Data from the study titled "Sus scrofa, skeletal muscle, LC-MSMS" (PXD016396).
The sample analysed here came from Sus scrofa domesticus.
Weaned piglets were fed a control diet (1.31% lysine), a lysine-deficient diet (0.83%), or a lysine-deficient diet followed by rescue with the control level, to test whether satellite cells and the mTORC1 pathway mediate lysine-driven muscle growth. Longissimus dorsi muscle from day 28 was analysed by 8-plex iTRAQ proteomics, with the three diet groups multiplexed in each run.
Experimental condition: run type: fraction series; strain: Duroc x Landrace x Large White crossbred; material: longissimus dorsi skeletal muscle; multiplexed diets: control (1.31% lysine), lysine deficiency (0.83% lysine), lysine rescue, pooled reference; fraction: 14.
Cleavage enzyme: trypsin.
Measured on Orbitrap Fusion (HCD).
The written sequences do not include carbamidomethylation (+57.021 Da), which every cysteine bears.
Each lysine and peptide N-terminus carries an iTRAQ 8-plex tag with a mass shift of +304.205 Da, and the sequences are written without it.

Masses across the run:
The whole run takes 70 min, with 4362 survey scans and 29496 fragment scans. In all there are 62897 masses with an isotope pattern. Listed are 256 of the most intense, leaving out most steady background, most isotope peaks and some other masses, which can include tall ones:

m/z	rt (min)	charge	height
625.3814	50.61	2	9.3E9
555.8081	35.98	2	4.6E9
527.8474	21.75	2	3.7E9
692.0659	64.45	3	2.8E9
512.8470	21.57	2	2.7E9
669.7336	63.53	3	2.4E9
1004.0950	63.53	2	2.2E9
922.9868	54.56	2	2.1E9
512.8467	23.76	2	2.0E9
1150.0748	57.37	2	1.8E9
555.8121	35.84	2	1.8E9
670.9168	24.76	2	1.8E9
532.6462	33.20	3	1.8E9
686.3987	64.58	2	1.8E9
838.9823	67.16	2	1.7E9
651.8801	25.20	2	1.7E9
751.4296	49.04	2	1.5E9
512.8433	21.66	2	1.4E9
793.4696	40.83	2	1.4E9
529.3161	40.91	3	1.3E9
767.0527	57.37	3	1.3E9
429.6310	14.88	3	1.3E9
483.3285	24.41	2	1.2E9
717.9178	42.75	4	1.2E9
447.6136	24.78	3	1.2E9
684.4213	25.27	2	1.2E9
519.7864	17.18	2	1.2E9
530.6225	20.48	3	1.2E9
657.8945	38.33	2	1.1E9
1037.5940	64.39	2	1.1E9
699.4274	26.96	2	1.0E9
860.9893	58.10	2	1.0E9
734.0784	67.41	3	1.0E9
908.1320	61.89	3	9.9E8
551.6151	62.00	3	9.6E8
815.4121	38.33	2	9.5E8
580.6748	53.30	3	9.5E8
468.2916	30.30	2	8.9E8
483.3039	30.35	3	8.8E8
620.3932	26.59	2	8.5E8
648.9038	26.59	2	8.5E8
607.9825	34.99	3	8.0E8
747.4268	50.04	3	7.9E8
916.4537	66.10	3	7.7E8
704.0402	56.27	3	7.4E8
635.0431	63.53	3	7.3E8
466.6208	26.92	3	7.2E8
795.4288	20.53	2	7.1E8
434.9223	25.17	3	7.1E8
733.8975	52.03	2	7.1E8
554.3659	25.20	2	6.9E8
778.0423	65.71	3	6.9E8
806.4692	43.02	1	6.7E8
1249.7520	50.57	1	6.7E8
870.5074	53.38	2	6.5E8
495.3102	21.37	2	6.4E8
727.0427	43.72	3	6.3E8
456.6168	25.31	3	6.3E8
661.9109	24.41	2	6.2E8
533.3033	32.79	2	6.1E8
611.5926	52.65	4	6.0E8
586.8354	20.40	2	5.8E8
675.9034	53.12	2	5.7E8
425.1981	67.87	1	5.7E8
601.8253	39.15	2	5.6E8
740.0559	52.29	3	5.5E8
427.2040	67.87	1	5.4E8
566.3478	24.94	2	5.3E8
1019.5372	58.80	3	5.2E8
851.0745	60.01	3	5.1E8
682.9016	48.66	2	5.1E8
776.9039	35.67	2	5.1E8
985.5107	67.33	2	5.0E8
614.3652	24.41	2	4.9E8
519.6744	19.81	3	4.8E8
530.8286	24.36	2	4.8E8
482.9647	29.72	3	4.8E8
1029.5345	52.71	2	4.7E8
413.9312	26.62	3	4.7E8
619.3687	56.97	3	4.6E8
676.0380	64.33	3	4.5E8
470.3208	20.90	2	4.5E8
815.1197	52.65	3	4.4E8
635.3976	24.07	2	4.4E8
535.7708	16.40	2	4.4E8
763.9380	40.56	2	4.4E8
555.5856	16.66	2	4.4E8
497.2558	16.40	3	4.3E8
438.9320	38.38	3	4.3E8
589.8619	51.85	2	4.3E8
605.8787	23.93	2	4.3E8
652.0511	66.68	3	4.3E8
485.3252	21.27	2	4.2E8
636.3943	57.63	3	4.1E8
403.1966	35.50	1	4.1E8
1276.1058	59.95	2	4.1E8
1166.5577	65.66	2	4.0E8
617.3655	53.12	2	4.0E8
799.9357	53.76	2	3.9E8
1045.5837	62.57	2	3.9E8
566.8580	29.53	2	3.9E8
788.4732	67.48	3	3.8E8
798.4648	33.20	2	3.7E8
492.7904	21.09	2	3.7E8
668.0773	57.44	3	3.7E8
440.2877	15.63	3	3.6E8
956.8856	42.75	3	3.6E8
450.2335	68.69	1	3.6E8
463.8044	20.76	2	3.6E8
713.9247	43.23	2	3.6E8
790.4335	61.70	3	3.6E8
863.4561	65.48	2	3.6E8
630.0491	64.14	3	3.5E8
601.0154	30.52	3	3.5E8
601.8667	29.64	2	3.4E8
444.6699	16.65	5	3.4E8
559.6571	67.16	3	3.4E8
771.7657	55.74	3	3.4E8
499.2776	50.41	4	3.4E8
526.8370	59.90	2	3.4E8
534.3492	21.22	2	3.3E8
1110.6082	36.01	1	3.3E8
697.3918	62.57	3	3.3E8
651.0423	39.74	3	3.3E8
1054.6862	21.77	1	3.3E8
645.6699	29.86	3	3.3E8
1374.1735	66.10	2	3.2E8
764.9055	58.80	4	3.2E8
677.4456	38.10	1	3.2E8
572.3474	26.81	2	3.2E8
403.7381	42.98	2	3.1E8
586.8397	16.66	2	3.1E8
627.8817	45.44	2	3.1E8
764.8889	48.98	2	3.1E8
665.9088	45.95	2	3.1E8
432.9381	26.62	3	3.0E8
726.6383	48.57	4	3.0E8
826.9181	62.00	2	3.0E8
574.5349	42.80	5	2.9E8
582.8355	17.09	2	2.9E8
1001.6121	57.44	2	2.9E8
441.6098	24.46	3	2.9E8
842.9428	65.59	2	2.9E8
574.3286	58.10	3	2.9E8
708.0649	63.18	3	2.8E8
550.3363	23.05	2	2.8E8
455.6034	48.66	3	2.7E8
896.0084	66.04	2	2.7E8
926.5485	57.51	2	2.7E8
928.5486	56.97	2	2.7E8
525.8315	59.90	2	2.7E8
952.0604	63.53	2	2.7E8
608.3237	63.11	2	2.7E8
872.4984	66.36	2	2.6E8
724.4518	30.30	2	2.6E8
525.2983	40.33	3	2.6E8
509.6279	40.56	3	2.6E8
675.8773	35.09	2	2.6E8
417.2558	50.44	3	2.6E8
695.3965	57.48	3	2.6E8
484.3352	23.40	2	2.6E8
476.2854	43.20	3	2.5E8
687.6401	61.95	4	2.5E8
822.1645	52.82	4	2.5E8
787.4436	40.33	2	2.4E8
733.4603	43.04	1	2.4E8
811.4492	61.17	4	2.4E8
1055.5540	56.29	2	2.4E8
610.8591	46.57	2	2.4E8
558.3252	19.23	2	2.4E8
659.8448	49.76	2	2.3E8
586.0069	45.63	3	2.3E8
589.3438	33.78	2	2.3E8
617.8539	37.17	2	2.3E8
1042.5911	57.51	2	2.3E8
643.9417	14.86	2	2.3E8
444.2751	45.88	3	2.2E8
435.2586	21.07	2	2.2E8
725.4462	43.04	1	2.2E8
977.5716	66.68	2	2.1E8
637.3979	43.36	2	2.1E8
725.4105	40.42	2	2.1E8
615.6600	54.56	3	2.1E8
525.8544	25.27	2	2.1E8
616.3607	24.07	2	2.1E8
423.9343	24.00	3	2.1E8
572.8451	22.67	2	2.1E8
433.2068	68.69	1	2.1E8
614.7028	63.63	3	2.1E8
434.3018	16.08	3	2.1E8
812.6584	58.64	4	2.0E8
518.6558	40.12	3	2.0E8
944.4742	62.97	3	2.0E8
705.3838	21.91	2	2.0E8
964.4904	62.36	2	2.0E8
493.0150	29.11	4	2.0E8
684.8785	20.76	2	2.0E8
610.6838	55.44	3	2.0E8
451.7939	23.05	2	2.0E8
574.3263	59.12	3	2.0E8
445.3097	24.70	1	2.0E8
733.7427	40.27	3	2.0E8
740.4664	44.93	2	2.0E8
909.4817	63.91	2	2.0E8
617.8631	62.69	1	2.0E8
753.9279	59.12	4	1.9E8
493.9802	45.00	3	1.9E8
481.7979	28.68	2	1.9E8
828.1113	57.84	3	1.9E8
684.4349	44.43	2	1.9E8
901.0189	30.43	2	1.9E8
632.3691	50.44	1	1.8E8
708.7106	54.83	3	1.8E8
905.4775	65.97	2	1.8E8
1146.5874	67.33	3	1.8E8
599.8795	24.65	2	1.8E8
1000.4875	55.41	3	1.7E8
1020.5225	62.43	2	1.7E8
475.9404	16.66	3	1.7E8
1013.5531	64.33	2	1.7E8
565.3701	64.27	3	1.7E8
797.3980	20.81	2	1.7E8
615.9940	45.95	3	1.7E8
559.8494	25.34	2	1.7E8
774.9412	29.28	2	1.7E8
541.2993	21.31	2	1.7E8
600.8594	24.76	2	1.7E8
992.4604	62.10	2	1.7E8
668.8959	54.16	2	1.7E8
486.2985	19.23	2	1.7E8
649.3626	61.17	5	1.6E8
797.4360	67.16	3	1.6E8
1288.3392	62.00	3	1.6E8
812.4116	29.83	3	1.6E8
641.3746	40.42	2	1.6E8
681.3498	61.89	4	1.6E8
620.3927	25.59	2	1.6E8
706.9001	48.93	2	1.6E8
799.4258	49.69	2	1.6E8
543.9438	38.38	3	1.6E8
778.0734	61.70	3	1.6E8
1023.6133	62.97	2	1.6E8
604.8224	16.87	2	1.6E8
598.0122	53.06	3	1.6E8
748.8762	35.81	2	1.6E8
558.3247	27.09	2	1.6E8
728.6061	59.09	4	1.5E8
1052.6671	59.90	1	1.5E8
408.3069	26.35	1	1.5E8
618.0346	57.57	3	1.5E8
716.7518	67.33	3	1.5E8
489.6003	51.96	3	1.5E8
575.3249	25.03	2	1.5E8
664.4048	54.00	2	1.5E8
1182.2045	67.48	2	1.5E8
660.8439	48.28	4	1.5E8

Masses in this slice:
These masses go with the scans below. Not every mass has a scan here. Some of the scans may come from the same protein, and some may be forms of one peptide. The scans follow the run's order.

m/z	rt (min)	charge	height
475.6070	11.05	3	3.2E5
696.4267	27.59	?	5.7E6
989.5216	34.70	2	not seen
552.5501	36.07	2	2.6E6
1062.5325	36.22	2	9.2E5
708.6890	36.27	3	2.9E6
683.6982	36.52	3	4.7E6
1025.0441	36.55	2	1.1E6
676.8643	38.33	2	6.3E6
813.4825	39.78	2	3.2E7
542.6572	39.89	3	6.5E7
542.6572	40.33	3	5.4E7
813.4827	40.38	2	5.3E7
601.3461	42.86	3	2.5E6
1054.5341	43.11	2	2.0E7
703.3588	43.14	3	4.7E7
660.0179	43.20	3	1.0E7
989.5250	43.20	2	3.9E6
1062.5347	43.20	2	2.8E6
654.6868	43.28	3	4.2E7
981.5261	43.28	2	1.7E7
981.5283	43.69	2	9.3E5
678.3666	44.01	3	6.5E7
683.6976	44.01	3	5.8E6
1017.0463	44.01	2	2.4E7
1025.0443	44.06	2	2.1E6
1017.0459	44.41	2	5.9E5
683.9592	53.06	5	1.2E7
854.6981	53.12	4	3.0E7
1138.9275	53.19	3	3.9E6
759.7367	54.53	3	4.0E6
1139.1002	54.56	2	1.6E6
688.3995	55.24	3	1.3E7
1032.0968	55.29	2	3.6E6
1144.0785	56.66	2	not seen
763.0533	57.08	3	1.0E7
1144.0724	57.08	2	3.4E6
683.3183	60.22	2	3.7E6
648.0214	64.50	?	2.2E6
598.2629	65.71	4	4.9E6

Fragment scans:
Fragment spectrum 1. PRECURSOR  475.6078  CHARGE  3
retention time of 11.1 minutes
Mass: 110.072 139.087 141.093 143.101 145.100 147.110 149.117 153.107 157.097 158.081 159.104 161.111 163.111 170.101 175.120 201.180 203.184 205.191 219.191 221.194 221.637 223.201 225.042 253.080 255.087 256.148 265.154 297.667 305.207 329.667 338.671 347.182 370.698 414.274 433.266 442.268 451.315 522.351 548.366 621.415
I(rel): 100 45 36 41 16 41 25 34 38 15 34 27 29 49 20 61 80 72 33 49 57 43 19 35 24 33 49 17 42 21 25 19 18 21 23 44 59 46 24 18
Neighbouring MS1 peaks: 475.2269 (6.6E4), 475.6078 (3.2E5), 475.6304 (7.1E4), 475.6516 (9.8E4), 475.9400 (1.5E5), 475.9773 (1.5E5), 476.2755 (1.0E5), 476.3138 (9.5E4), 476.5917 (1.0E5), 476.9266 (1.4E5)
Match: HSM[+15.9949]QVAK (confidence 99%)
Peaks accounted for:
- 451.315: y1
- 522.351: y2
- 621.415: y3
- 442.268: b1
- 221.637: b1++
- 265.154: b2++
- 338.671: b3++
- 256.148: b2-H2O++
- 329.667: b3-H2O++
- 414.274: a1
- 110.072: imm. H

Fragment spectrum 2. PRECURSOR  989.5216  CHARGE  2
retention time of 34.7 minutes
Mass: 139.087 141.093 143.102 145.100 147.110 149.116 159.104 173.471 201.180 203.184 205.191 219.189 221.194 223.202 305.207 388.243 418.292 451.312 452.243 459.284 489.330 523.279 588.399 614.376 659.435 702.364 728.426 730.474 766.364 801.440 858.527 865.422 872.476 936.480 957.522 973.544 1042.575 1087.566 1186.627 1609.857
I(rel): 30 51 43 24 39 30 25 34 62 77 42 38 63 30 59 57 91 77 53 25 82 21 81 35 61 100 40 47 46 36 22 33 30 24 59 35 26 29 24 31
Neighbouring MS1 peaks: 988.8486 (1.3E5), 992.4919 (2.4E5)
Match: M[+15.9949]AQDVATNVNYK (confidence 99%)
Peaks accounted for:
- 451.312: y1
- 614.376: y2
- 728.426: y3
- 1042.575: y6
- 452.243: b1
- 523.279: b2
- 766.364: b4
- 865.422: b5
- 936.480: b6
- 459.284: b2-CH4SO
- 702.364: b4-CH4SO
- 1087.566: b8-CH4SO
- 1186.627: b9-CH4SO
- 957.522: p-CH4SO++
- 305.207: whole tag

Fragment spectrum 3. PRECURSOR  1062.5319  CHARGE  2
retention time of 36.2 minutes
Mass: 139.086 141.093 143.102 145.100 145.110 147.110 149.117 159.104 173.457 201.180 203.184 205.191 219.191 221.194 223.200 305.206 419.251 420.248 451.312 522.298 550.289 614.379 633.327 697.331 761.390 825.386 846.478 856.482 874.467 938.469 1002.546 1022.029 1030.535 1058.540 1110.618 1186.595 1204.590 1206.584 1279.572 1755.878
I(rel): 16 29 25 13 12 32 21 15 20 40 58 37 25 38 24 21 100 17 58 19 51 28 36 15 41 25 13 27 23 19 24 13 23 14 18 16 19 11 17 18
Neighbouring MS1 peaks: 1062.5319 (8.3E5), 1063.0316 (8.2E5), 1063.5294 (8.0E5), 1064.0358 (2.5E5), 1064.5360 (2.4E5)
Match: NMM[+15.9949]QLQSDNQYK (confidence 98%)
Peaks accounted for:
- 451.312: y1
- 614.379: y2
- 856.482: y4
- 1058.540: y6
- 1186.595: y7
- 419.251: b1
- 550.289: b2
- 697.331: b3
- 825.386: b4
- 938.469: b5
- 633.327: b3-CH4SO
- 761.390: b4-CH4SO
- 874.467: b5-CH4SO
- 1204.590: b8-CH4SO
- 522.298: a2
- 1030.535: p-CH4SO++

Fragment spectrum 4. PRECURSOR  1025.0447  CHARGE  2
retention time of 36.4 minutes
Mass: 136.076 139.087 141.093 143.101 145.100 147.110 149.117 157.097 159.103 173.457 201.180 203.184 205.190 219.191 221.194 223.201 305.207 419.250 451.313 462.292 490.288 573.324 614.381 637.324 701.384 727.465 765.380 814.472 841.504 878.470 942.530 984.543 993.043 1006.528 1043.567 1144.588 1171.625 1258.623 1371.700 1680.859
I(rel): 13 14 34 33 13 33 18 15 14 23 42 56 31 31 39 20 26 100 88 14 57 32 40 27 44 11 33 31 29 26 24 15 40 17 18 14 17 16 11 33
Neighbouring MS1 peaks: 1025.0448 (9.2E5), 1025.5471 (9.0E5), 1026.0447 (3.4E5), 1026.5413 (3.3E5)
Match: NAM[+15.9949]QIQSDNLYK (confidence 99%)
Peaks accounted for:
- 451.313: y1
- 614.381: y2
- 727.465: y3
- 841.504: y4
- 1043.567: y6
- 1171.625: y7
- 419.250: b1
- 490.288: b2
- 637.324: b3
- 765.380: b4
- 878.470: b5
- 1006.528: b6
- 573.324: b3-CH4SO
- 701.384: b4-CH4SO
- 814.472: b5-CH4SO
- 942.530: b6-CH4SO
- 1144.588: b8-CH4SO
- 1258.623: b9-CH4SO
- 462.292: a2
- 993.043: p-CH4SO++
- 136.076: imm. Y

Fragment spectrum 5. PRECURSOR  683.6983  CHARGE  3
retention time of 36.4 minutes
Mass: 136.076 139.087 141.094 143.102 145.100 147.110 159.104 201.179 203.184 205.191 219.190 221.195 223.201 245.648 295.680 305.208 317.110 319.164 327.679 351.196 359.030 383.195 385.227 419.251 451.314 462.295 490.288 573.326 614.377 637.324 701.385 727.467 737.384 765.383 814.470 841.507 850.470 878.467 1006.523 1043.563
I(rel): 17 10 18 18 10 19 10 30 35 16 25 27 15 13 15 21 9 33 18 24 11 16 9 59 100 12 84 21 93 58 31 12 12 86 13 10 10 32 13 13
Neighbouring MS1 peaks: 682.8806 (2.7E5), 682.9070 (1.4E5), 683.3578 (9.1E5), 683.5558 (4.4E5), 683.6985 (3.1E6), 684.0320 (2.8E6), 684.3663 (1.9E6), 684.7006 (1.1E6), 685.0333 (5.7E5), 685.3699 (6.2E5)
The same neutral mass as scan 4, at another charge and at about the same time. Shared peaks include scan 4's b4, b5, b6, y1, y2, y3, y4 and y6.
Match: NAM[+15.9949]QIQSDNLYK (confidence 99%)
Peaks accounted for:
- 451.314: y1
- 614.377: y2
- 727.467: y3
- 841.507: y4
- 1043.563: y6
- 419.251: b1
- 490.288: b2
- 637.324: b3
- 765.383: b4
- 878.467: b5
- 1006.523: b6
- 573.326: b3-CH4SO
- 701.385: b4-CH4SO
- 814.470: b5-CH4SO
- 462.295: a2
- 737.384: a4
- 850.470: a5
- 317.110: int SDN
- 136.076: imm. Y

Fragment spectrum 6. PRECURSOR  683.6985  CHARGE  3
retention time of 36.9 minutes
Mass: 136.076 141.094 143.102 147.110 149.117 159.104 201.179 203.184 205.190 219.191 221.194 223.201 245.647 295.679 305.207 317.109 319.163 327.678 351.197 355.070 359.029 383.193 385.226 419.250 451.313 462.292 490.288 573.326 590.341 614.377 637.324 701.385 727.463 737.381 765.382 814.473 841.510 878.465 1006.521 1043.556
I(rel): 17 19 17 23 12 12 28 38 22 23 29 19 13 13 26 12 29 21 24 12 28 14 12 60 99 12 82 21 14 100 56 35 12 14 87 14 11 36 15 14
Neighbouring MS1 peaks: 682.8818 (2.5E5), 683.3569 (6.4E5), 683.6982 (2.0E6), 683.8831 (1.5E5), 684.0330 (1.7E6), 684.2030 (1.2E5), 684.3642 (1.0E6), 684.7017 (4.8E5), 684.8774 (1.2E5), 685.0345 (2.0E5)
Same precursor as scan 5 and at about the same time. Shared peaks include that scan's b4, b5, b6, y1, y2, y3, y4 and y6.
Match: NAM[+15.9949]QIQSDNLYK (confidence 99%)
Peaks accounted for:
- 451.313: y1
- 614.377: y2
- 727.463: y3
- 841.510: y4
- 1043.556: y6
- 419.250: b1
- 490.288: b2
- 637.324: b3
- 765.382: b4
- 878.465: b5
- 1006.521: b6
- 573.326: b3-CH4SO
- 701.385: b4-CH4SO
- 462.292: a2
- 737.381: a4
- 317.109: int SDN
- 136.076: imm. Y

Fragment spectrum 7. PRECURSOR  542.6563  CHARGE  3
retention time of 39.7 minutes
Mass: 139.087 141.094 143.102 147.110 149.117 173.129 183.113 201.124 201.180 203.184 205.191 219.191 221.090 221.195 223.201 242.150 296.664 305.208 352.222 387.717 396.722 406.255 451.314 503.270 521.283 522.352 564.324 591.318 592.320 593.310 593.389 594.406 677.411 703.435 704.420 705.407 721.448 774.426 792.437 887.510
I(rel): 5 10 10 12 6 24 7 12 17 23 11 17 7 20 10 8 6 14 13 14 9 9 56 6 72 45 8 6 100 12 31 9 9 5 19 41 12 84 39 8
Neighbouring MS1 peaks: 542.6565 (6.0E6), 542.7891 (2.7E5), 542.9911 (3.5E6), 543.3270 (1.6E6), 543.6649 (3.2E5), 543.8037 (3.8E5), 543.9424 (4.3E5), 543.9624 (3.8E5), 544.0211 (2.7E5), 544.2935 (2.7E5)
Match: TDAISIQAAK (confidence 99%)
Peaks accounted for:
- 451.314: y1
- 522.352: y2
- 593.389: y3
- 721.448: y4
- 406.255: b1
- 521.283: b2
- 592.320: b3
- 705.407: b4
- 792.437: b5
- 703.435: y4-H2O
- 704.420: y4-NH3
- 503.270: b2-H2O
- 774.426: b5-H2O
- 887.510: b6-H2O
- 564.324: a3
- 677.411: a4
- 173.129: int IS-CO
- 183.113: int IS-H2O
- 201.124: int IS
- 242.150: int IQ

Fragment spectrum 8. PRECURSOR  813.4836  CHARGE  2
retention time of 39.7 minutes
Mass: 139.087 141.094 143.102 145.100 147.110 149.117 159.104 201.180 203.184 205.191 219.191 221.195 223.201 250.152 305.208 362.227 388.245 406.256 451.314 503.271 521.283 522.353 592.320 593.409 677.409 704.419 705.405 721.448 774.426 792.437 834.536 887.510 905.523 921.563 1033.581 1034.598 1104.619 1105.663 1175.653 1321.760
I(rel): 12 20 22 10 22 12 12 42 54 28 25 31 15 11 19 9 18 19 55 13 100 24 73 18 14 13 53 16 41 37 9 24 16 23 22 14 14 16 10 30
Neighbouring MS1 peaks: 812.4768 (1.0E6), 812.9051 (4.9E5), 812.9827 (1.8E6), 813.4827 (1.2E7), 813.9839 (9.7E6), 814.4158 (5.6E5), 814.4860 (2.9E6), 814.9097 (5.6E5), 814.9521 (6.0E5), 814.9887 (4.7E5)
The same neutral mass as scan 7, at another charge and at about the same time. Shared peaks include scan 7's b1, b2, b3, b4, b5, y1, y2 and y4.
Match: TDAISIQAAK (confidence 99%)
Peaks accounted for:
- 451.314: y1
- 522.353: y2
- 721.448: y4
- 834.536: y5
- 921.563: y6
- 406.256: b1
- 521.283: b2
- 592.320: b3
- 705.405: b4
- 792.437: b5
- 905.523: b6
- 1033.581: b7
- 1104.619: b8
- 1175.653: b9
- 704.419: y4-NH3
- 503.271: b2-H2O
- 774.426: b5-H2O
- 887.510: b6-H2O
- 677.409: a4

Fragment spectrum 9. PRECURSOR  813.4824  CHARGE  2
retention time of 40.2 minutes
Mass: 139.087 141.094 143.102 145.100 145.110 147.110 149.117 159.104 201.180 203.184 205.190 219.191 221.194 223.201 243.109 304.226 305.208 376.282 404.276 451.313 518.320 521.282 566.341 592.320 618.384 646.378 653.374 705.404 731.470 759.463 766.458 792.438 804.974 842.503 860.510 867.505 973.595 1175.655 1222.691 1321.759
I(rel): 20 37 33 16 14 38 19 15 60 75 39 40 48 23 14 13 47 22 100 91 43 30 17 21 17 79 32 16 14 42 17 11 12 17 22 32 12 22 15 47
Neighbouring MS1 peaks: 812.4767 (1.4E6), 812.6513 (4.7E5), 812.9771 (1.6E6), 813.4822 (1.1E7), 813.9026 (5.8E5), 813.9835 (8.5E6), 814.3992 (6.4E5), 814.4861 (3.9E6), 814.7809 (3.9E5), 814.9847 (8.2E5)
Match: VNQITLSDK (confidence 99%)
Peaks accounted for:
- 451.313: y1
- 566.341: y2
- 653.374: y3
- 766.458: y4
- 867.505: y5
- 1222.691: y8
- 404.276: b1
- 518.320: b2
- 646.378: b3
- 759.463: b4
- 860.510: b5
- 973.595: b6
- 1175.655: b8
- 842.503: b5-H2O
- 376.282: a1
- 618.384: a3
- 731.470: a4
- 804.974: p-NH3++
- 243.109: int NQ

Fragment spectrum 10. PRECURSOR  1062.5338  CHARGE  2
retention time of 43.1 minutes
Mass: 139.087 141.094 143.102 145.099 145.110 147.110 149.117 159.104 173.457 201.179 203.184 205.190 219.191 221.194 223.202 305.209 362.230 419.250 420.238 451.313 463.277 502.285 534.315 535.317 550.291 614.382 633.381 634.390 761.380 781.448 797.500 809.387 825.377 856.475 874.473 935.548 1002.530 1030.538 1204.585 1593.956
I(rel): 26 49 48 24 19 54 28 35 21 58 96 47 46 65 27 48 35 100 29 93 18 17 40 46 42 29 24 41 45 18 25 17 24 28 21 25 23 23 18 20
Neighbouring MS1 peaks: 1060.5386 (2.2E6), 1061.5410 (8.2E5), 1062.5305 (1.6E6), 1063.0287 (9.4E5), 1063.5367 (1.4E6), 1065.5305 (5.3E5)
The same precursor as scan 3, but 7 min later. Recurring here: scan 3's b1, b2, b4, y1, y2 and y4.
Match: NMM[+15.9949]QLQSDNQYK (confidence 98%)
Peaks accounted for:
- 451.313: y1
- 614.382: y2
- 856.475: y4
- 419.250: b1
- 550.291: b2
- 825.377: b4
- 761.380: b4-CH4SO
- 1002.530: b6-CH4SO
- 1204.585: b8-CH4SO
- 305.209: whole tag

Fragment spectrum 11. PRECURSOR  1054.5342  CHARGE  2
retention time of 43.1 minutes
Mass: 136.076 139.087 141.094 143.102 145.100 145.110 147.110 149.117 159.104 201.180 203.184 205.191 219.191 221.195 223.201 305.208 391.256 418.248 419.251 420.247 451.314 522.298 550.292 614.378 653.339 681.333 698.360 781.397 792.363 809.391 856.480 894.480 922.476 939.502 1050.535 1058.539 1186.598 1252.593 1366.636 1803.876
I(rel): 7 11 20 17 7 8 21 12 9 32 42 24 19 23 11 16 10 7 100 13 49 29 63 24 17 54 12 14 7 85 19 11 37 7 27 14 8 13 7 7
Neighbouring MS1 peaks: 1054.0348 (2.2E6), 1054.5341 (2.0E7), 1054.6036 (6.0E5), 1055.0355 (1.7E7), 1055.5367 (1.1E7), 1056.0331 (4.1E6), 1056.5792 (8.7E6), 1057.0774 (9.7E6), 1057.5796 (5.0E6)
Compared with scan 3, this peptide measures about 16.00 Da lighter. The peaks in common include that scan's b1, b2, y1, y2, y4, y6 and y7. Shifted by that mass: that scan's b3 to 681.333, b4 to 809.391, b5 to 922.476.
Match: NMMQLQSDNQYK (confidence 99%)
Peaks accounted for:
- 451.314: y1
- 614.378: y2
- 856.480: y4
- 1058.539: y6
- 1186.598: y7
- 419.251: b1
- 550.292: b2
- 681.333: b3
- 809.391: b4
- 922.476: b5
- 1050.535: b6
- 1252.593: b8
- 1366.636: b9
- 792.363: b4-NH3
- 391.256: a1
- 522.298: a2
- 653.339: a3
- 781.397: a4
- 894.480: a5
- 136.076: imm. Y

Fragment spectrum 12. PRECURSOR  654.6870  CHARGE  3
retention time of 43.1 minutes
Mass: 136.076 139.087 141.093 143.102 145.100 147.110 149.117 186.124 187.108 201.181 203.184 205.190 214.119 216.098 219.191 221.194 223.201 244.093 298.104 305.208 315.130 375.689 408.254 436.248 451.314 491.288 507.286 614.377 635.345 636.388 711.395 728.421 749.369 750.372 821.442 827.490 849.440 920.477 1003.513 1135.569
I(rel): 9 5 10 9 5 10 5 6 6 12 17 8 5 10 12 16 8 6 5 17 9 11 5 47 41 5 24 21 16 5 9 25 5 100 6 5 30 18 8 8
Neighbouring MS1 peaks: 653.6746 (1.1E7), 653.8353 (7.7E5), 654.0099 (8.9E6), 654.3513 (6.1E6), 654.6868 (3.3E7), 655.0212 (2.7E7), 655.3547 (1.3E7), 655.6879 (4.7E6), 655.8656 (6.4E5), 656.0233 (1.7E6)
Compared with scan 2, this peptide measures about 15.99 Da lighter. The peaks in common include that scan's y1, y2 and y3. Moved by the same mass: that scan's b1 to 436.248, b2 to 507.286, b4 to 750.372, b5 to 849.440, b6 to 920.477.
Match: MAQDVATNVNYK (confidence 99%)
Peaks accounted for:
- 451.314: y1
- 614.377: y2
- 728.421: y3
- 827.490: y4
- 436.248: b1
- 507.286: b2
- 635.345: b3
- 750.372: b4
- 849.440: b5
- 920.477: b6
- 1135.569: b8
- 711.395: y3-NH3
- 1003.513: b7-H2O
- 408.254: a1
- 821.442: a5
- 186.124: int NV-CO
- 214.119: int NV
- 216.098: int TN
- 244.093: int QD
- 315.130: int AQD
- 136.076: imm. Y

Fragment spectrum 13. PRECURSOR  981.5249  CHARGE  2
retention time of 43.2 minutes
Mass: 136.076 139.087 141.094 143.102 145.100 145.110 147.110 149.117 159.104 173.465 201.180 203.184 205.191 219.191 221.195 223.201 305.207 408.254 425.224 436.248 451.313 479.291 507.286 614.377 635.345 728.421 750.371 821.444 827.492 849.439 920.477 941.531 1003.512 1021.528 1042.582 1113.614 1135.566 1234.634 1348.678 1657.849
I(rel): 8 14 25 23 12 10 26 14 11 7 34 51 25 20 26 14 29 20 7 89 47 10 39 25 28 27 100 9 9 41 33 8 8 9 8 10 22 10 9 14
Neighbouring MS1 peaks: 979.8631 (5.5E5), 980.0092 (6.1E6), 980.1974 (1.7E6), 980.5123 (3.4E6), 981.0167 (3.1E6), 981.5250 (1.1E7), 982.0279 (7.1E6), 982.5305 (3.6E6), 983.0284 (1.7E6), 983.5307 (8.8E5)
The same neutral mass as scan 12, at another charge and at about the same time. The peaks in common include scan 12's b4, b5, b6, b8, y1, y2, y3 and y4.
Match: MAQDVATNVNYK (confidence 99%)
Peaks accounted for:
- 451.313: y1
- 614.377: y2
- 728.421: y3
- 827.492: y4
- 941.531: y5
- 1042.582: y6
- 1113.614: y7
- 436.248: b1
- 507.286: b2
- 635.345: b3
- 750.371: b4
- 849.439: b5
- 920.477: b6
- 1021.528: b7
- 1135.566: b8
- 1234.634: b9
- 1348.678: b10
- 1003.512: b7-H2O
- 408.254: a1
- 479.291: a2
- 821.444: a5
- 136.076: imm. Y

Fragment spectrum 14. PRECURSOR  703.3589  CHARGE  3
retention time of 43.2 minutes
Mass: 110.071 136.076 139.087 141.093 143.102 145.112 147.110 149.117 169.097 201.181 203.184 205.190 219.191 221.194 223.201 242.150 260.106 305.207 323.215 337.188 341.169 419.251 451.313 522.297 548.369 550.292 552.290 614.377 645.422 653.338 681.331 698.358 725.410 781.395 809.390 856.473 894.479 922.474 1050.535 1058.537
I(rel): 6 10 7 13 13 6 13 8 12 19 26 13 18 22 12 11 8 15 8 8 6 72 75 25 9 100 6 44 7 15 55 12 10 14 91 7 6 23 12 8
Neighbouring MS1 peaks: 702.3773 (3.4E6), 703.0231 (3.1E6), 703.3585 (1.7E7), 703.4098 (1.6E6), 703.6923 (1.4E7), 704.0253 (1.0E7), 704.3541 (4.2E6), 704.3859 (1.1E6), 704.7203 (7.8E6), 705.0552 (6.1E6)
Same neutral mass as scan 11, in a different charge state and at about the same time. Recurring here: scan 11's b3, b4, b5, b6, y1, y2, y4 and y6.
Match: NMMQLQSDNQYK (confidence 99%)
Peaks accounted for:
- 451.313: y1
- 614.377: y2
- 856.473: y4
- 1058.537: y6
- 419.251: b1
- 550.292: b2
- 681.331: b3
- 809.390: b4
- 922.474: b5
- 1050.535: b6
- 725.410: y3-NH3
- 522.297: a2
- 653.338: a3
- 781.395: a4
- 894.479: a5
- 242.150: int QL
- 260.106: int MQ
- 136.076: imm. Y

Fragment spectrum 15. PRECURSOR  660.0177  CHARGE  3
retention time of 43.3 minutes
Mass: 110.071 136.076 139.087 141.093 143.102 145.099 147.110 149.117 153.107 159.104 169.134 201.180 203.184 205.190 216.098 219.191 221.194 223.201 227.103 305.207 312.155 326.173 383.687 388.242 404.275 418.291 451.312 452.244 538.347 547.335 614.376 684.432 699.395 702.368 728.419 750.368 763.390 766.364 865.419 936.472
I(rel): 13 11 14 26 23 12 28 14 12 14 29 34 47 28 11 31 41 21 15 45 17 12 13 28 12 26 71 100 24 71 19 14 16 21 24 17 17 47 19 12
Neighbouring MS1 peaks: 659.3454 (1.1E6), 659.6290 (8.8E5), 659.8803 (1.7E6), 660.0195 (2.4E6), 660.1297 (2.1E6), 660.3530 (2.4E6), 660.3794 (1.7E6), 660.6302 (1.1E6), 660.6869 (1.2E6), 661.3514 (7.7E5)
Same neutral mass as scan 2, at another charge, but 9 min later. Recurring here: that scan's b1, b4, b6, y1, y2 and y3.
Match: M[+15.9949]AQDVATNVNYK (confidence 99%)
Peaks accounted for:
- 451.312: y1
- 614.376: y2
- 728.419: y3
- 452.244: b1
- 766.364: b4
- 936.472: b6
- 702.368: b4-CH4SO
- 136.076: imm. Y
- 305.207: whole tag

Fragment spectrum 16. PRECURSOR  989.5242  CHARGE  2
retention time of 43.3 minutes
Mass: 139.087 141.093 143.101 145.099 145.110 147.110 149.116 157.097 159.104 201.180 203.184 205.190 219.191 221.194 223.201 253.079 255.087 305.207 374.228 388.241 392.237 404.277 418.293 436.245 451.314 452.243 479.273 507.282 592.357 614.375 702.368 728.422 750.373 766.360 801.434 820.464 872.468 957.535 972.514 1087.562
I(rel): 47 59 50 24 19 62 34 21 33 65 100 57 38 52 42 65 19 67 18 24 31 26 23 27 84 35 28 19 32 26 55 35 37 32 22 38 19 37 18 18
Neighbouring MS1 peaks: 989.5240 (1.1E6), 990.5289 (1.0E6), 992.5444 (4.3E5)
Same neutral mass as scan 15, at another charge and at about the same time. Recurring here: scan 15's b1, b4, y1, y2 and y3.
Match: M[+15.9949]AQDVATNVNYK (confidence 90%)
Peaks accounted for:
- 451.314: y1
- 614.375: y2
- 728.422: y3
- 452.243: b1
- 766.360: b4
- 702.368: b4-CH4SO
- 801.434: b5-CH4SO
- 872.468: b6-CH4SO
- 1087.562: b8-CH4SO
- 305.207: whole tag

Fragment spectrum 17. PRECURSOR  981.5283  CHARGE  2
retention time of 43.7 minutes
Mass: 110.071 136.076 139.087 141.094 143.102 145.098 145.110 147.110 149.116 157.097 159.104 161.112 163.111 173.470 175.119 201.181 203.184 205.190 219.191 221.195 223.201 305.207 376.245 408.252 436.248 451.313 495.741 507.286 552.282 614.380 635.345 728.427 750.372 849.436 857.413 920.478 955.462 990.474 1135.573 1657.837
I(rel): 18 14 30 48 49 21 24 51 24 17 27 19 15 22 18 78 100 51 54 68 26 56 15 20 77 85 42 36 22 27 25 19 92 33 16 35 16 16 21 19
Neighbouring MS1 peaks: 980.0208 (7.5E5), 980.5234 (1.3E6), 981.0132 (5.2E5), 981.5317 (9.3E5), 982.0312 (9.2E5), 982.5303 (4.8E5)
Same neutral mass as scan 12, in a different charge state. Shared peaks include that scan's b3, b4, b5, b6, b8, y1, y2 and y3.
Match: MAQDVATNVNYK (confidence 99%)
Peaks accounted for:
- 451.313: y1
- 614.380: y2
- 728.427: y3
- 436.248: b1
- 507.286: b2
- 635.345: b3
- 750.372: b4
- 849.436: b5
- 920.478: b6
- 1135.573: b8
- 408.252: a1
- 136.076: imm. Y

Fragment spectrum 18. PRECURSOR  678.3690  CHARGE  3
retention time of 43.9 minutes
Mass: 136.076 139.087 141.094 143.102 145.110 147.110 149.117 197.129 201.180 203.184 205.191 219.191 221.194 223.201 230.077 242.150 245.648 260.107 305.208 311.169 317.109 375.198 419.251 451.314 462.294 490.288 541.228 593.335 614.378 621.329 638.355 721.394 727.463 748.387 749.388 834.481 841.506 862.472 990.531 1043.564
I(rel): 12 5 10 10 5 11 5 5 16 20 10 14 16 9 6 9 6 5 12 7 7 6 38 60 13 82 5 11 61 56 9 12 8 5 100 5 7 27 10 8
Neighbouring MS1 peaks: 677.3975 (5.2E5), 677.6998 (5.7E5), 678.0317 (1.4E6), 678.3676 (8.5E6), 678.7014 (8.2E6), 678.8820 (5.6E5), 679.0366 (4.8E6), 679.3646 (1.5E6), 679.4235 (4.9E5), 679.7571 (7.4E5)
Relative to scan 5, the neutral mass is about 15.99 Da lighter. The peaks in common include that scan's b1, b2, y1, y2, y3, y4 and y6. Shifted by that mass: scan 5's b3 to 621.329, b4 to 749.388, b5 to 862.472, b6 to 990.531.
Match: NAMQIQSDNLYK (confidence 99%)
Peaks accounted for:
- 451.314: y1
- 614.378: y2
- 727.463: y3
- 841.506: y4
- 1043.564: y6
- 419.251: b1
- 490.288: b2
- 621.329: b3
- 749.388: b4
- 862.472: b5
- 990.531: b6
- 462.294: a2
- 593.335: a3
- 721.394: a4
- 834.481: a5
- 230.077: int DN
- 242.150: int QI
- 260.107: int MQ
- 317.109: int SDN
- 136.076: imm. Y

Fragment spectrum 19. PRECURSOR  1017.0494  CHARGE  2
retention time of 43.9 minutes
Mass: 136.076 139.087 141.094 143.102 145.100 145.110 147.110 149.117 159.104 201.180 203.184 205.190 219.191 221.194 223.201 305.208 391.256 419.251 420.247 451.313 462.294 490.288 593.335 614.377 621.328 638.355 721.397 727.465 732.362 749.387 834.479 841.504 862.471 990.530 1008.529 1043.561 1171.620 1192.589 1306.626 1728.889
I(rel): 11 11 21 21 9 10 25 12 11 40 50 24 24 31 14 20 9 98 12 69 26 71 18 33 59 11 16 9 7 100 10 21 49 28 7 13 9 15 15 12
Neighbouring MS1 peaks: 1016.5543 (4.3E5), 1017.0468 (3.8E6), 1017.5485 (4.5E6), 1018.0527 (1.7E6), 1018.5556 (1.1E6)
The same neutral mass as scan 18, in a different charge state and at about the same time. The peaks in common include scan 18's b4, b5, b6, y1, y2, y3, y4 and y6.
Match: NAMQIQSDNLYK (confidence 99%)
Peaks accounted for:
- 451.313: y1
- 614.377: y2
- 727.465: y3
- 841.504: y4
- 1043.561: y6
- 1171.620: y7
- 419.251: b1
- 490.288: b2
- 621.328: b3
- 749.387: b4
- 862.471: b5
- 990.530: b6
- 1192.589: b8
- 1306.626: b9
- 732.362: b4-NH3
- 391.256: a1
- 462.294: a2
- 593.335: a3
- 721.397: a4
- 834.479: a5
- 1008.529: p-NH3++
- 136.076: imm. Y

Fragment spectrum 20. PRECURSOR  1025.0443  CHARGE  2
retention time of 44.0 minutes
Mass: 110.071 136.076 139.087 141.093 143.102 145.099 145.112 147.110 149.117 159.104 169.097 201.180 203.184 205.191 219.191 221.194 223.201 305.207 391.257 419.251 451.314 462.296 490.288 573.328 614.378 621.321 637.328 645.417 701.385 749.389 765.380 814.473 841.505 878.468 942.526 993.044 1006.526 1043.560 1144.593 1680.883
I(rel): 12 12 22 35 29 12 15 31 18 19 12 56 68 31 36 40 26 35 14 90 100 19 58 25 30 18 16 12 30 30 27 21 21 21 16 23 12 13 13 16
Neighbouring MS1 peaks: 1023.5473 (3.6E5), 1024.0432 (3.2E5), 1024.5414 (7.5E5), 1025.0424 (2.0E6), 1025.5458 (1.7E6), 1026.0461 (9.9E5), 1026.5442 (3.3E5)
Same neutral mass as scan 6, at another charge, but 7 min later. Recurring here: scan 6's b3, b4, b5, b6, y1, y2, y4 and y6.
Match: NAM[+15.9949]QIQSDNLYK (confidence 99%)
Peaks accounted for:
- 451.314: y1
- 614.378: y2
- 841.505: y4
- 1043.560: y6
- 419.251: b1
- 490.288: b2
- 637.328: b3
- 765.380: b4
- 878.468: b5
- 1006.526: b6
- 573.328: b3-CH4SO
- 701.385: b4-CH4SO
- 814.473: b5-CH4SO
- 942.526: b6-CH4SO
- 391.257: a1
- 462.296: a2
- 993.044: p-CH4SO++
- 136.076: imm. Y

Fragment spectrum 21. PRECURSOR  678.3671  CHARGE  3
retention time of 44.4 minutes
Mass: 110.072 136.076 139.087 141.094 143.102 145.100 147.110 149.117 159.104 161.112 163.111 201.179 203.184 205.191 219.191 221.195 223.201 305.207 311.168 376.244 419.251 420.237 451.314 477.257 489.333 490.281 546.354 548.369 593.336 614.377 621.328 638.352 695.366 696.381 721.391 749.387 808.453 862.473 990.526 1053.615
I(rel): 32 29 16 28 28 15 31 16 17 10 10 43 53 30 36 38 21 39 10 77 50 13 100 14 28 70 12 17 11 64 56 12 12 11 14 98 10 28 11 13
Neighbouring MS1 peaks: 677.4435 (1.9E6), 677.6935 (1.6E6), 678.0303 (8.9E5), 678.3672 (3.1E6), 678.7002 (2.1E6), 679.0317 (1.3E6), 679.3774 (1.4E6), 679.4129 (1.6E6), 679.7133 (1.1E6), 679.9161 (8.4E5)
The same neutral mass as scan 19, at another charge. The peaks in common include that scan's b1, b3, b4, b5, b6, y1 and y2.
Match: NAMQIQSDNLYK (confidence 99%)
Peaks accounted for:
- 451.314: y1
- 614.377: y2
- 419.251: b1
- 621.328: b3
- 749.387: b4
- 862.473: b5
- 990.526: b6
- 593.336: a3
- 721.391: a4
- 136.076: imm. Y

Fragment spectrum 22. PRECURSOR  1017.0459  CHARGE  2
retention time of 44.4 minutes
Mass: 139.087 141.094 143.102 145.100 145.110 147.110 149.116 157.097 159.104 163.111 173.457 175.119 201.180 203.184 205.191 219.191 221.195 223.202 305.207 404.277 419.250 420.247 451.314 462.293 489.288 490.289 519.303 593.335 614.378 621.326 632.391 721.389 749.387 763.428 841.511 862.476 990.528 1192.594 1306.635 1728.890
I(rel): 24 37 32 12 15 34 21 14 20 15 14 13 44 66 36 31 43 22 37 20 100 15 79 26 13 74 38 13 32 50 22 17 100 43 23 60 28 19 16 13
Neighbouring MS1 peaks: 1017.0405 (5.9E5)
Same neutral mass as scan 21, in a different charge state and at about the same time. The peaks in common include that scan's b1, b3, b4, b5, b6, y1 and y2.
Match: NAMQIQSDNLYK (confidence 99%)
Peaks accounted for:
- 451.314: y1
- 614.378: y2
- 841.511: y4
- 419.250: b1
- 490.289: b2
- 621.326: b3
- 749.387: b4
- 862.476: b5
- 990.528: b6
- 1192.594: b8
- 1306.635: b9
- 462.293: a2
- 593.335: a3
- 721.389: a4

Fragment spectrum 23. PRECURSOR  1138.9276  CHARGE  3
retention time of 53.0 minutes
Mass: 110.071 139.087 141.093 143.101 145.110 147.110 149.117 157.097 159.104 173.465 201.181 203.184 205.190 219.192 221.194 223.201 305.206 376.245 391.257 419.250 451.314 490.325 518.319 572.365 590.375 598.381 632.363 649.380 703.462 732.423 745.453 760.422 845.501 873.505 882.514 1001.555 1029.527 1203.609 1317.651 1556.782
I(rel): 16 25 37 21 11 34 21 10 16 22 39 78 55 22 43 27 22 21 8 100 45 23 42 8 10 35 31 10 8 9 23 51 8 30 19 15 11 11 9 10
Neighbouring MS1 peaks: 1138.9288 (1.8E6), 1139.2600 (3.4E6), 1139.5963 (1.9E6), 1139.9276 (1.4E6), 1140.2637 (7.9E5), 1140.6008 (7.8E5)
Match: NVNQIQSDNVYKDEYNHFFK (confidence 99%)
Peaks accounted for:
- 451.314: y1
- 598.381: y2
- 745.453: y3
- 882.514: y4
- 419.250: b1
- 518.319: b2
- 632.363: b3
- 760.422: b4
- 873.505: b5
- 1001.555: b6
- 1203.609: b8
- 1317.651: b9
- 391.257: a1
- 490.325: a2
- 732.423: a4
- 845.501: a5
- 110.071: imm. H

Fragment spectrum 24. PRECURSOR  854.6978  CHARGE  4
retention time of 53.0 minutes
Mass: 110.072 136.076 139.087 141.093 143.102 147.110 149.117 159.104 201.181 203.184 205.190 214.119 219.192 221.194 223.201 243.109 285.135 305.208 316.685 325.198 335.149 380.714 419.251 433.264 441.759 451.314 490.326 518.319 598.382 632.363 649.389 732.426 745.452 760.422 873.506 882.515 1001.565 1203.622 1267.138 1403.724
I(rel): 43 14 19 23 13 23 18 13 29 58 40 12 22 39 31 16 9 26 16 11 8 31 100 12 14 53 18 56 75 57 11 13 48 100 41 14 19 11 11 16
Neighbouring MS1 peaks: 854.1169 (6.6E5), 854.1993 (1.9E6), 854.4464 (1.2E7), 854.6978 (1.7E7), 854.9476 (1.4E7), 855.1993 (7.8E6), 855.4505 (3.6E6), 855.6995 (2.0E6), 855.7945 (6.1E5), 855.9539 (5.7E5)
Match: NVNQIQSDNVYKDEYNHFFK as its M+1 isotope (confidence 90%); NVNQIQSDNVYKDEYN[+0.9840]HFFK (confidence 5%)
The extra dalton could be deamidation or an isotope peak.
Peaks accounted for (top candidate):
- 451.314: y1
- 598.382: y2
- 745.452: y3
- 882.515: y4
- 441.759: y4++
- 419.251: b1
- 518.319: b2
- 632.363: b3
- 760.422: b4
- 873.506: b5
- 1001.565: b6
- 1203.622: b8
- 1267.138: b16++
- 490.326: a2
- 732.426: a4
- 214.119: int VN
- 243.109: int NQ
- 285.135: int HF
- 110.072: imm. H
- 136.076: imm. Y

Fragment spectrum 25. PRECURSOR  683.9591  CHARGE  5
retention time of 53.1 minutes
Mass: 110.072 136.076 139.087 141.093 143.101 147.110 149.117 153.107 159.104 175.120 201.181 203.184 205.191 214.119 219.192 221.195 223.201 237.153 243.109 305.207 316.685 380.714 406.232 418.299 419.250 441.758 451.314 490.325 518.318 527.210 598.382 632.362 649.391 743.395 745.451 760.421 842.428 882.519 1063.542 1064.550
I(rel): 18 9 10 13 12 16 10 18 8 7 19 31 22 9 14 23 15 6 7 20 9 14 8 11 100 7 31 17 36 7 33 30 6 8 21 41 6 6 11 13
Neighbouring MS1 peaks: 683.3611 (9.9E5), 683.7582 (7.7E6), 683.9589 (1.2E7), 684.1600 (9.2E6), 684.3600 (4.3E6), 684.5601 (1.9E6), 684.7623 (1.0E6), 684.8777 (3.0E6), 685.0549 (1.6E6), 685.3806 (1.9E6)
Match: NVNQIQSDN[+0.9840]VYKDEYNHFFK (confidence 40%); NVNQIQSDNVYKDEYNHFFK as its M+1 isotope (confidence 35%); NVNQIQ[+0.9840]SDNVYKDEYNHFFK (confidence 10%); NVNQIQSDNVYKDEYN[+0.9840]HFFK (confidence 5%)
The extra dalton could be deamidation or an isotope peak.
Peaks accounted for (top candidate):
- 451.314: y1
- 598.382: y2
- 745.451: y3
- 882.519: y4
- 441.758: y4++
- 419.250: b1
- 518.318: b2
- 632.362: b3
- 760.421: b4
- 1064.550: b13++
- 743.395: b4-NH3
- 490.325: a2
- 214.119: int VN
- 243.109: int NQ
- 110.072: imm. H
- 136.076: imm. Y

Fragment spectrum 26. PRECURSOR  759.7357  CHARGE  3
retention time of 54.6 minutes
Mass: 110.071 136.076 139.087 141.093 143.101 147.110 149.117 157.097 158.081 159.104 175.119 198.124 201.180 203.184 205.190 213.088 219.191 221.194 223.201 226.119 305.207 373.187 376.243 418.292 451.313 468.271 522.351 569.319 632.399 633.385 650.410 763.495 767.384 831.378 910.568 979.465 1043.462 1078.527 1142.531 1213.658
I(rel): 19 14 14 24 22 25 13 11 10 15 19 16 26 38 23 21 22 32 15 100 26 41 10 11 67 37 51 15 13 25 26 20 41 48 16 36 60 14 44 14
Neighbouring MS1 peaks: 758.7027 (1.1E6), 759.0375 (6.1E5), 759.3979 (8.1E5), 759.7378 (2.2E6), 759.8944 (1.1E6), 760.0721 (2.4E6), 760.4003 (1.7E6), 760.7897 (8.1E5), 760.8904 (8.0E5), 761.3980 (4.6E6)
Match: YTM[+15.9949]DPDVPQFIQAK (confidence 99%)
Peaks accounted for:
- 451.313: y1
- 522.351: y2
- 650.410: y3
- 763.495: y4
- 910.568: y5
- 468.271: b1
- 569.319: b2
- 831.378: b4
- 1043.462: b6
- 1142.531: b7
- 632.399: y3-H2O
- 633.385: y3-NH3
- 767.384: b4-CH4SO
- 979.465: b6-CH4SO
- 1078.527: b7-CH4SO
- 373.187: int PQF
- 136.076: imm. Y

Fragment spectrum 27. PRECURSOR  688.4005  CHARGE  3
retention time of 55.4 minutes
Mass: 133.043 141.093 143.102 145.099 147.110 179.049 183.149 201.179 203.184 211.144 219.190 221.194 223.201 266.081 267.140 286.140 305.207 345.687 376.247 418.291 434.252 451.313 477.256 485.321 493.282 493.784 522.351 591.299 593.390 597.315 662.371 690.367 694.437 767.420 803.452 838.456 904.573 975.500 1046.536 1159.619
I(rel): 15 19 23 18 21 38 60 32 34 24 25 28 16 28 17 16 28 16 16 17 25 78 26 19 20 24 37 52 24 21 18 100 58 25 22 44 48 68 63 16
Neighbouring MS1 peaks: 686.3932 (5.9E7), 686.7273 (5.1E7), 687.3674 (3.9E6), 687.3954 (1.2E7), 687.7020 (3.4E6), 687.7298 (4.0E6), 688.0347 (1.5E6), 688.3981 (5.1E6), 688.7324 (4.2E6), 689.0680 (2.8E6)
Match: GN[+0.9840]NVLGDAIPITAAK (confidence 90%); GNN[+0.9840]VLGDAIPITAAK (confidence 5%)
The fragments leave the site open.
Peaks accounted for (top candidate):
- 451.313: y1
- 522.351: y2
- 593.390: y3
- 694.437: y4
- 904.573: y6
- 477.256: b2
- 591.299: b3
- 690.367: b4
- 803.452: b5
- 975.500: b7
- 1046.536: b8
- 1159.619: b9
- 662.371: a4
- 183.149: int IP-CO
- 211.144: int IP
- 286.140: int LGD

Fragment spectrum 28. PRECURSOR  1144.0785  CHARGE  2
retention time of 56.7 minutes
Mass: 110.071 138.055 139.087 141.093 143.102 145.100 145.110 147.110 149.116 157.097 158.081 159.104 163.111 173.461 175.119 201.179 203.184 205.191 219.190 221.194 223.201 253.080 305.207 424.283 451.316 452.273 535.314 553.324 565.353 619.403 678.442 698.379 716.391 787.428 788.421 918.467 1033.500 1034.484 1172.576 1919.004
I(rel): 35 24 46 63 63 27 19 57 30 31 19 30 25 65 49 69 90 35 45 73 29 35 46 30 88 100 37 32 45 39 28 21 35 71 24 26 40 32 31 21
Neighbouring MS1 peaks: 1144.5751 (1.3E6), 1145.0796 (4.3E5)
Match: FTYAMDTM[+15.9949]EQALNK (confidence 99%)
Peaks accounted for:
- 451.316: y1
- 565.353: y2
- 678.442: y3
- 452.273: b1
- 553.324: b2
- 716.391: b3
- 787.428: b4
- 918.467: b5
- 1033.500: b6
- 535.314: b2-H2O
- 698.379: b3-H2O
- 424.283: a1

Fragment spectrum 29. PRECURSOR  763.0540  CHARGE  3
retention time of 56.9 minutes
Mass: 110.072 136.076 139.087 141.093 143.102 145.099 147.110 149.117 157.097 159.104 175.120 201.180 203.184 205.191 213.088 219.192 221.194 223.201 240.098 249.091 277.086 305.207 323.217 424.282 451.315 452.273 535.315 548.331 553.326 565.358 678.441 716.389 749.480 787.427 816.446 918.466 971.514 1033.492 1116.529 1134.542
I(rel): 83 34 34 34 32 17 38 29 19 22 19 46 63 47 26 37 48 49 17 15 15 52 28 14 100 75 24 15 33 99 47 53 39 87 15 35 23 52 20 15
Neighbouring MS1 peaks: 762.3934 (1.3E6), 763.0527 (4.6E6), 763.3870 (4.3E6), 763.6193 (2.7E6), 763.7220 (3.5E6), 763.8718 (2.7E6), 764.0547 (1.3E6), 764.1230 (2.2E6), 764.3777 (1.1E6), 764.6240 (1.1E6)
Same neutral mass as scan 28, in a different charge state and at about the same time. Recurring here: scan 28's b2, b3, b4, b5, b6, y1, y2 and y3.
Match: FTYAMDTM[+15.9949]EQALNK (confidence 99%)
Peaks accounted for:
- 451.315: y1
- 565.358: y2
- 678.441: y3
- 749.480: y4
- 553.326: b2
- 716.389: b3
- 787.427: b4
- 918.466: b5
- 1033.492: b6
- 1134.542: b7
- 548.331: y2-NH3
- 535.315: b2-H2O
- 1116.529: b7-H2O
- 424.282: a1
- 249.091: int TM[+15.9949]
- 277.086: int M[+15.9949]E
- 136.076: imm. Y

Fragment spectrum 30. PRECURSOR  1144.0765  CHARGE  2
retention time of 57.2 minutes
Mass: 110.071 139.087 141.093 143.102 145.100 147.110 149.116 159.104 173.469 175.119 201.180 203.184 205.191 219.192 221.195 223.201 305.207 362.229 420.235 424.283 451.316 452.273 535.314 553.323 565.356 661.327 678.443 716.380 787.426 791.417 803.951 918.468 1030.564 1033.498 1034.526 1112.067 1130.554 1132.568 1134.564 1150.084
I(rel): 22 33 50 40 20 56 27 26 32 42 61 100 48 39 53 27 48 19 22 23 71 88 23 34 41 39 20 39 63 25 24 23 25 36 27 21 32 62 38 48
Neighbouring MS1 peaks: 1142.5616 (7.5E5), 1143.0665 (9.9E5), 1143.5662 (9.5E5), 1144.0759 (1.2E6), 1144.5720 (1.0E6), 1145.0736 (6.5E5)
Same neutral mass as scan 29, in a different charge state and at about the same time. Shared peaks include that scan's b3, b4, b5, b6, b7, y1, y2 and y3.
Match: FTYAMDTM[+15.9949]EQALNK (confidence 99%)
Peaks accounted for:
- 451.316: y1
- 565.356: y2
- 678.443: y3
- 452.273: b1
- 553.323: b2
- 716.380: b3
- 787.426: b4
- 918.468: b5
- 1033.498: b6
- 1134.564: b7
- 535.314: b2-H2O
- 424.283: a1

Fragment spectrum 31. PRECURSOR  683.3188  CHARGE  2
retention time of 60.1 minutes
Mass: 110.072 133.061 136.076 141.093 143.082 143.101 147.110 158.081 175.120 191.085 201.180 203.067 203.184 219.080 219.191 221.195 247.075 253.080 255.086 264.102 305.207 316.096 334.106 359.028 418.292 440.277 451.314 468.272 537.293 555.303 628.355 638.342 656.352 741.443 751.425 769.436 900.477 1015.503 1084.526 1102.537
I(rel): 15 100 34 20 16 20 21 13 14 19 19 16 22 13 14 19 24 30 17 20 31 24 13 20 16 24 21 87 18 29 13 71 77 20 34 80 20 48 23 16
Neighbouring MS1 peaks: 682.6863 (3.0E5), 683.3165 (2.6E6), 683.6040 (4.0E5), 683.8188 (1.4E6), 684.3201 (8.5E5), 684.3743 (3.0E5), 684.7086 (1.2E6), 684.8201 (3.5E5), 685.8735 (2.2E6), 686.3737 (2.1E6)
Match: YSTLMDSMN (confidence 99%)
Peaks accounted for:
- 133.061: y1
- 264.102: y2
- 468.272: b1
- 555.303: b2
- 656.352: b3
- 769.436: b4
- 900.477: b5
- 1015.503: b6
- 1102.537: b7
- 247.075: y2-NH3
- 334.106: y3-NH3
- 537.293: b2-H2O
- 638.342: b3-H2O
- 751.425: b4-H2O
- 1084.526: b7-H2O
- 440.277: a1
- 628.355: a3
- 741.443: a4
- 191.085: int SM-CO
- 203.067: int DS
- 219.080: int SM
- 136.076: imm. Y

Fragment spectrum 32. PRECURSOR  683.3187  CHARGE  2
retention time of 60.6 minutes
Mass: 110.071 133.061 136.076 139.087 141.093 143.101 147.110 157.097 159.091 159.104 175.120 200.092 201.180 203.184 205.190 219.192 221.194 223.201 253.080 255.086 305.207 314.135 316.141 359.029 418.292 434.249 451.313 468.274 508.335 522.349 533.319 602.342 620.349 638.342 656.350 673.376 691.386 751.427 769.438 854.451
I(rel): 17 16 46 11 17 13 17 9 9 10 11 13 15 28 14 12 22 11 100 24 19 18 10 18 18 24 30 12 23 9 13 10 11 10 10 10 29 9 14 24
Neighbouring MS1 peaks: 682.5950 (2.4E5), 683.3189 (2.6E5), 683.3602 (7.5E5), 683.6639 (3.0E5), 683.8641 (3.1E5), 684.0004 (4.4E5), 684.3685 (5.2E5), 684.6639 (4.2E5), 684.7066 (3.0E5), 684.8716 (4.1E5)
The same precursor as scan 31. Shared peaks include scan 31's b1, b3, b4 and y1.
Match: YSTLMDSMN (confidence 70%)
Peaks accounted for:
- 133.061: y1
- 468.274: b1
- 656.350: b3
- 769.438: b4
- 638.342: b3-H2O
- 751.427: b4-H2O
- 136.076: imm. Y

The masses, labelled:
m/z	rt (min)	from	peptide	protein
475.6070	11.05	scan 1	HSM[+15.9949]QVAK	SH3 domain-containing protein (A0A8D1MNM1)
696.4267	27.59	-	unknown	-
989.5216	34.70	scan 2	M[+15.9949]AQDVATNVNYK	SH3 domain-containing protein (A0A8D1MNM1)
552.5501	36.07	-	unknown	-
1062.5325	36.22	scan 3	NMM[+15.9949]QLQSDNQYK	SH3 domain-containing protein (A0A8D1MNM1)
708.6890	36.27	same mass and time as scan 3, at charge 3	NMM[+15.9949]QLQSDNQYK	SH3 domain-containing protein (A0A8D1MNM1)
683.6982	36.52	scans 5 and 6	NAM[+15.9949]QIQSDNLYK	SH3 domain-containing protein (A0A8D1MNM1)
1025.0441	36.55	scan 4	NAM[+15.9949]QIQSDNLYK	SH3 domain-containing protein (A0A8D1MNM1)
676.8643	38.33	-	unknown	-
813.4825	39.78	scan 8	TDAISIQAAK	SH3 domain-containing protein (A0A8D1MNM1)
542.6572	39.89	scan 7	TDAISIQAAK	SH3 domain-containing protein (A0A8D1MNM1)
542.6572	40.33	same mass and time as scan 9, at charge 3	VNQITLSDK	SH3 domain-containing protein (A0A8D1MNM1)
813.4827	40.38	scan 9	VNQITLSDK	SH3 domain-containing protein (A0A8D1MNM1)
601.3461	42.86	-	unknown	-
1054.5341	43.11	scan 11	NMMQLQSDNQYK	SH3 domain-containing protein (A0A8D1MNM1)
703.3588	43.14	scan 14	NMMQLQSDNQYK	SH3 domain-containing protein (A0A8D1MNM1)
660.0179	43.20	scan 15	M[+15.9949]AQDVATNVNYK	SH3 domain-containing protein (A0A8D1MNM1)
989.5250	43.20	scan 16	M[+15.9949]AQDVATNVNYK	SH3 domain-containing protein (A0A8D1MNM1)
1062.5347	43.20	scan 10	NMM[+15.9949]QLQSDNQYK	SH3 domain-containing protein (A0A8D1MNM1)
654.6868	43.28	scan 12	MAQDVATNVNYK	SH3 domain-containing protein (A0A8D1MNM1)
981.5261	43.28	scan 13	MAQDVATNVNYK	SH3 domain-containing protein (A0A8D1MNM1)
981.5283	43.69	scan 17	MAQDVATNVNYK	SH3 domain-containing protein (A0A8D1MNM1)
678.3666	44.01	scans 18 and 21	NAMQIQSDNLYK	SH3 domain-containing protein (A0A8D1MNM1)
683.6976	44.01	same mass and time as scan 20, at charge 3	NAM[+15.9949]QIQSDNLYK	SH3 domain-containing protein (A0A8D1MNM1)
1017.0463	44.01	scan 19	NAMQIQSDNLYK	SH3 domain-containing protein (A0A8D1MNM1)
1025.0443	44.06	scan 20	NAM[+15.9949]QIQSDNLYK	SH3 domain-containing protein (A0A8D1MNM1)
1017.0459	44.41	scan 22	NAMQIQSDNLYK	SH3 domain-containing protein (A0A8D1MNM1)
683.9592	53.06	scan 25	NVNQIQSDN[+0.9840]VYKDEYNHFFK (uncertain)	SH3 domain-containing protein (A0A8D1MNM1)
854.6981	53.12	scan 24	NVNQIQSDNVYKDEYNHFFK as its M+1 isotope	SH3 domain-containing protein (A0A8D1MNM1)
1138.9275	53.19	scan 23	NVNQIQSDNVYKDEYNHFFK	SH3 domain-containing protein (A0A8D1MNM1)
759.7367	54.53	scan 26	YTM[+15.9949]DPDVPQFIQAK	SH3 domain-containing protein (A0A8D1MNM1)
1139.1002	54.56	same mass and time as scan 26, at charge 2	YTM[+15.9949]DPDVPQFIQAK	SH3 domain-containing protein (A0A8D1MNM1)
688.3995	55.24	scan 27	GN[+0.9840]NVLGDAIPITAAK (site uncertain)	SH3 domain-containing protein (A0A8D1MNM1)
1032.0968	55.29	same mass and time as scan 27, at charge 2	GN[+0.9840]NVLGDAIPITAAK (site uncertain)	SH3 domain-containing protein (A0A8D1MNM1)
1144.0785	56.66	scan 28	FTYAMDTM[+15.9949]EQALNK	SH3 domain-containing protein (A0A8D1MNM1)
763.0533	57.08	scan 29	FTYAMDTM[+15.9949]EQALNK	SH3 domain-containing protein (A0A8D1MNM1)
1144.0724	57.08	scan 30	FTYAMDTM[+15.9949]EQALNK	SH3 domain-containing protein (A0A8D1MNM1)
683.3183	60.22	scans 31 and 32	YSTLMDSMN	SH3 domain-containing protein (A0A8D1MNM1)
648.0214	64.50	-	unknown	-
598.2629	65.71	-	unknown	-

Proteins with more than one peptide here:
- Scans 1, 2, 3, 4, 5, 6, 7, 8, 9, 10, 11, 12, 13, 14, 15, 16, 17, 18, 19, 20, 21, 22, 23, 24, 25, 26, 27, 28, 29, 30 and 31: 11 peptides of SH3 domain-containing protein (A0A8D1MNM1). These scans cover residues 1302-1316, 1390-1401, 1421-1440, 1511-1524, 1665-1676, 1720-1733, 1769-1777, 1909-1920, 1964-1972, 2039-2048 and 2084-2090 of its 6666 residues. Scan 32 may belong here too.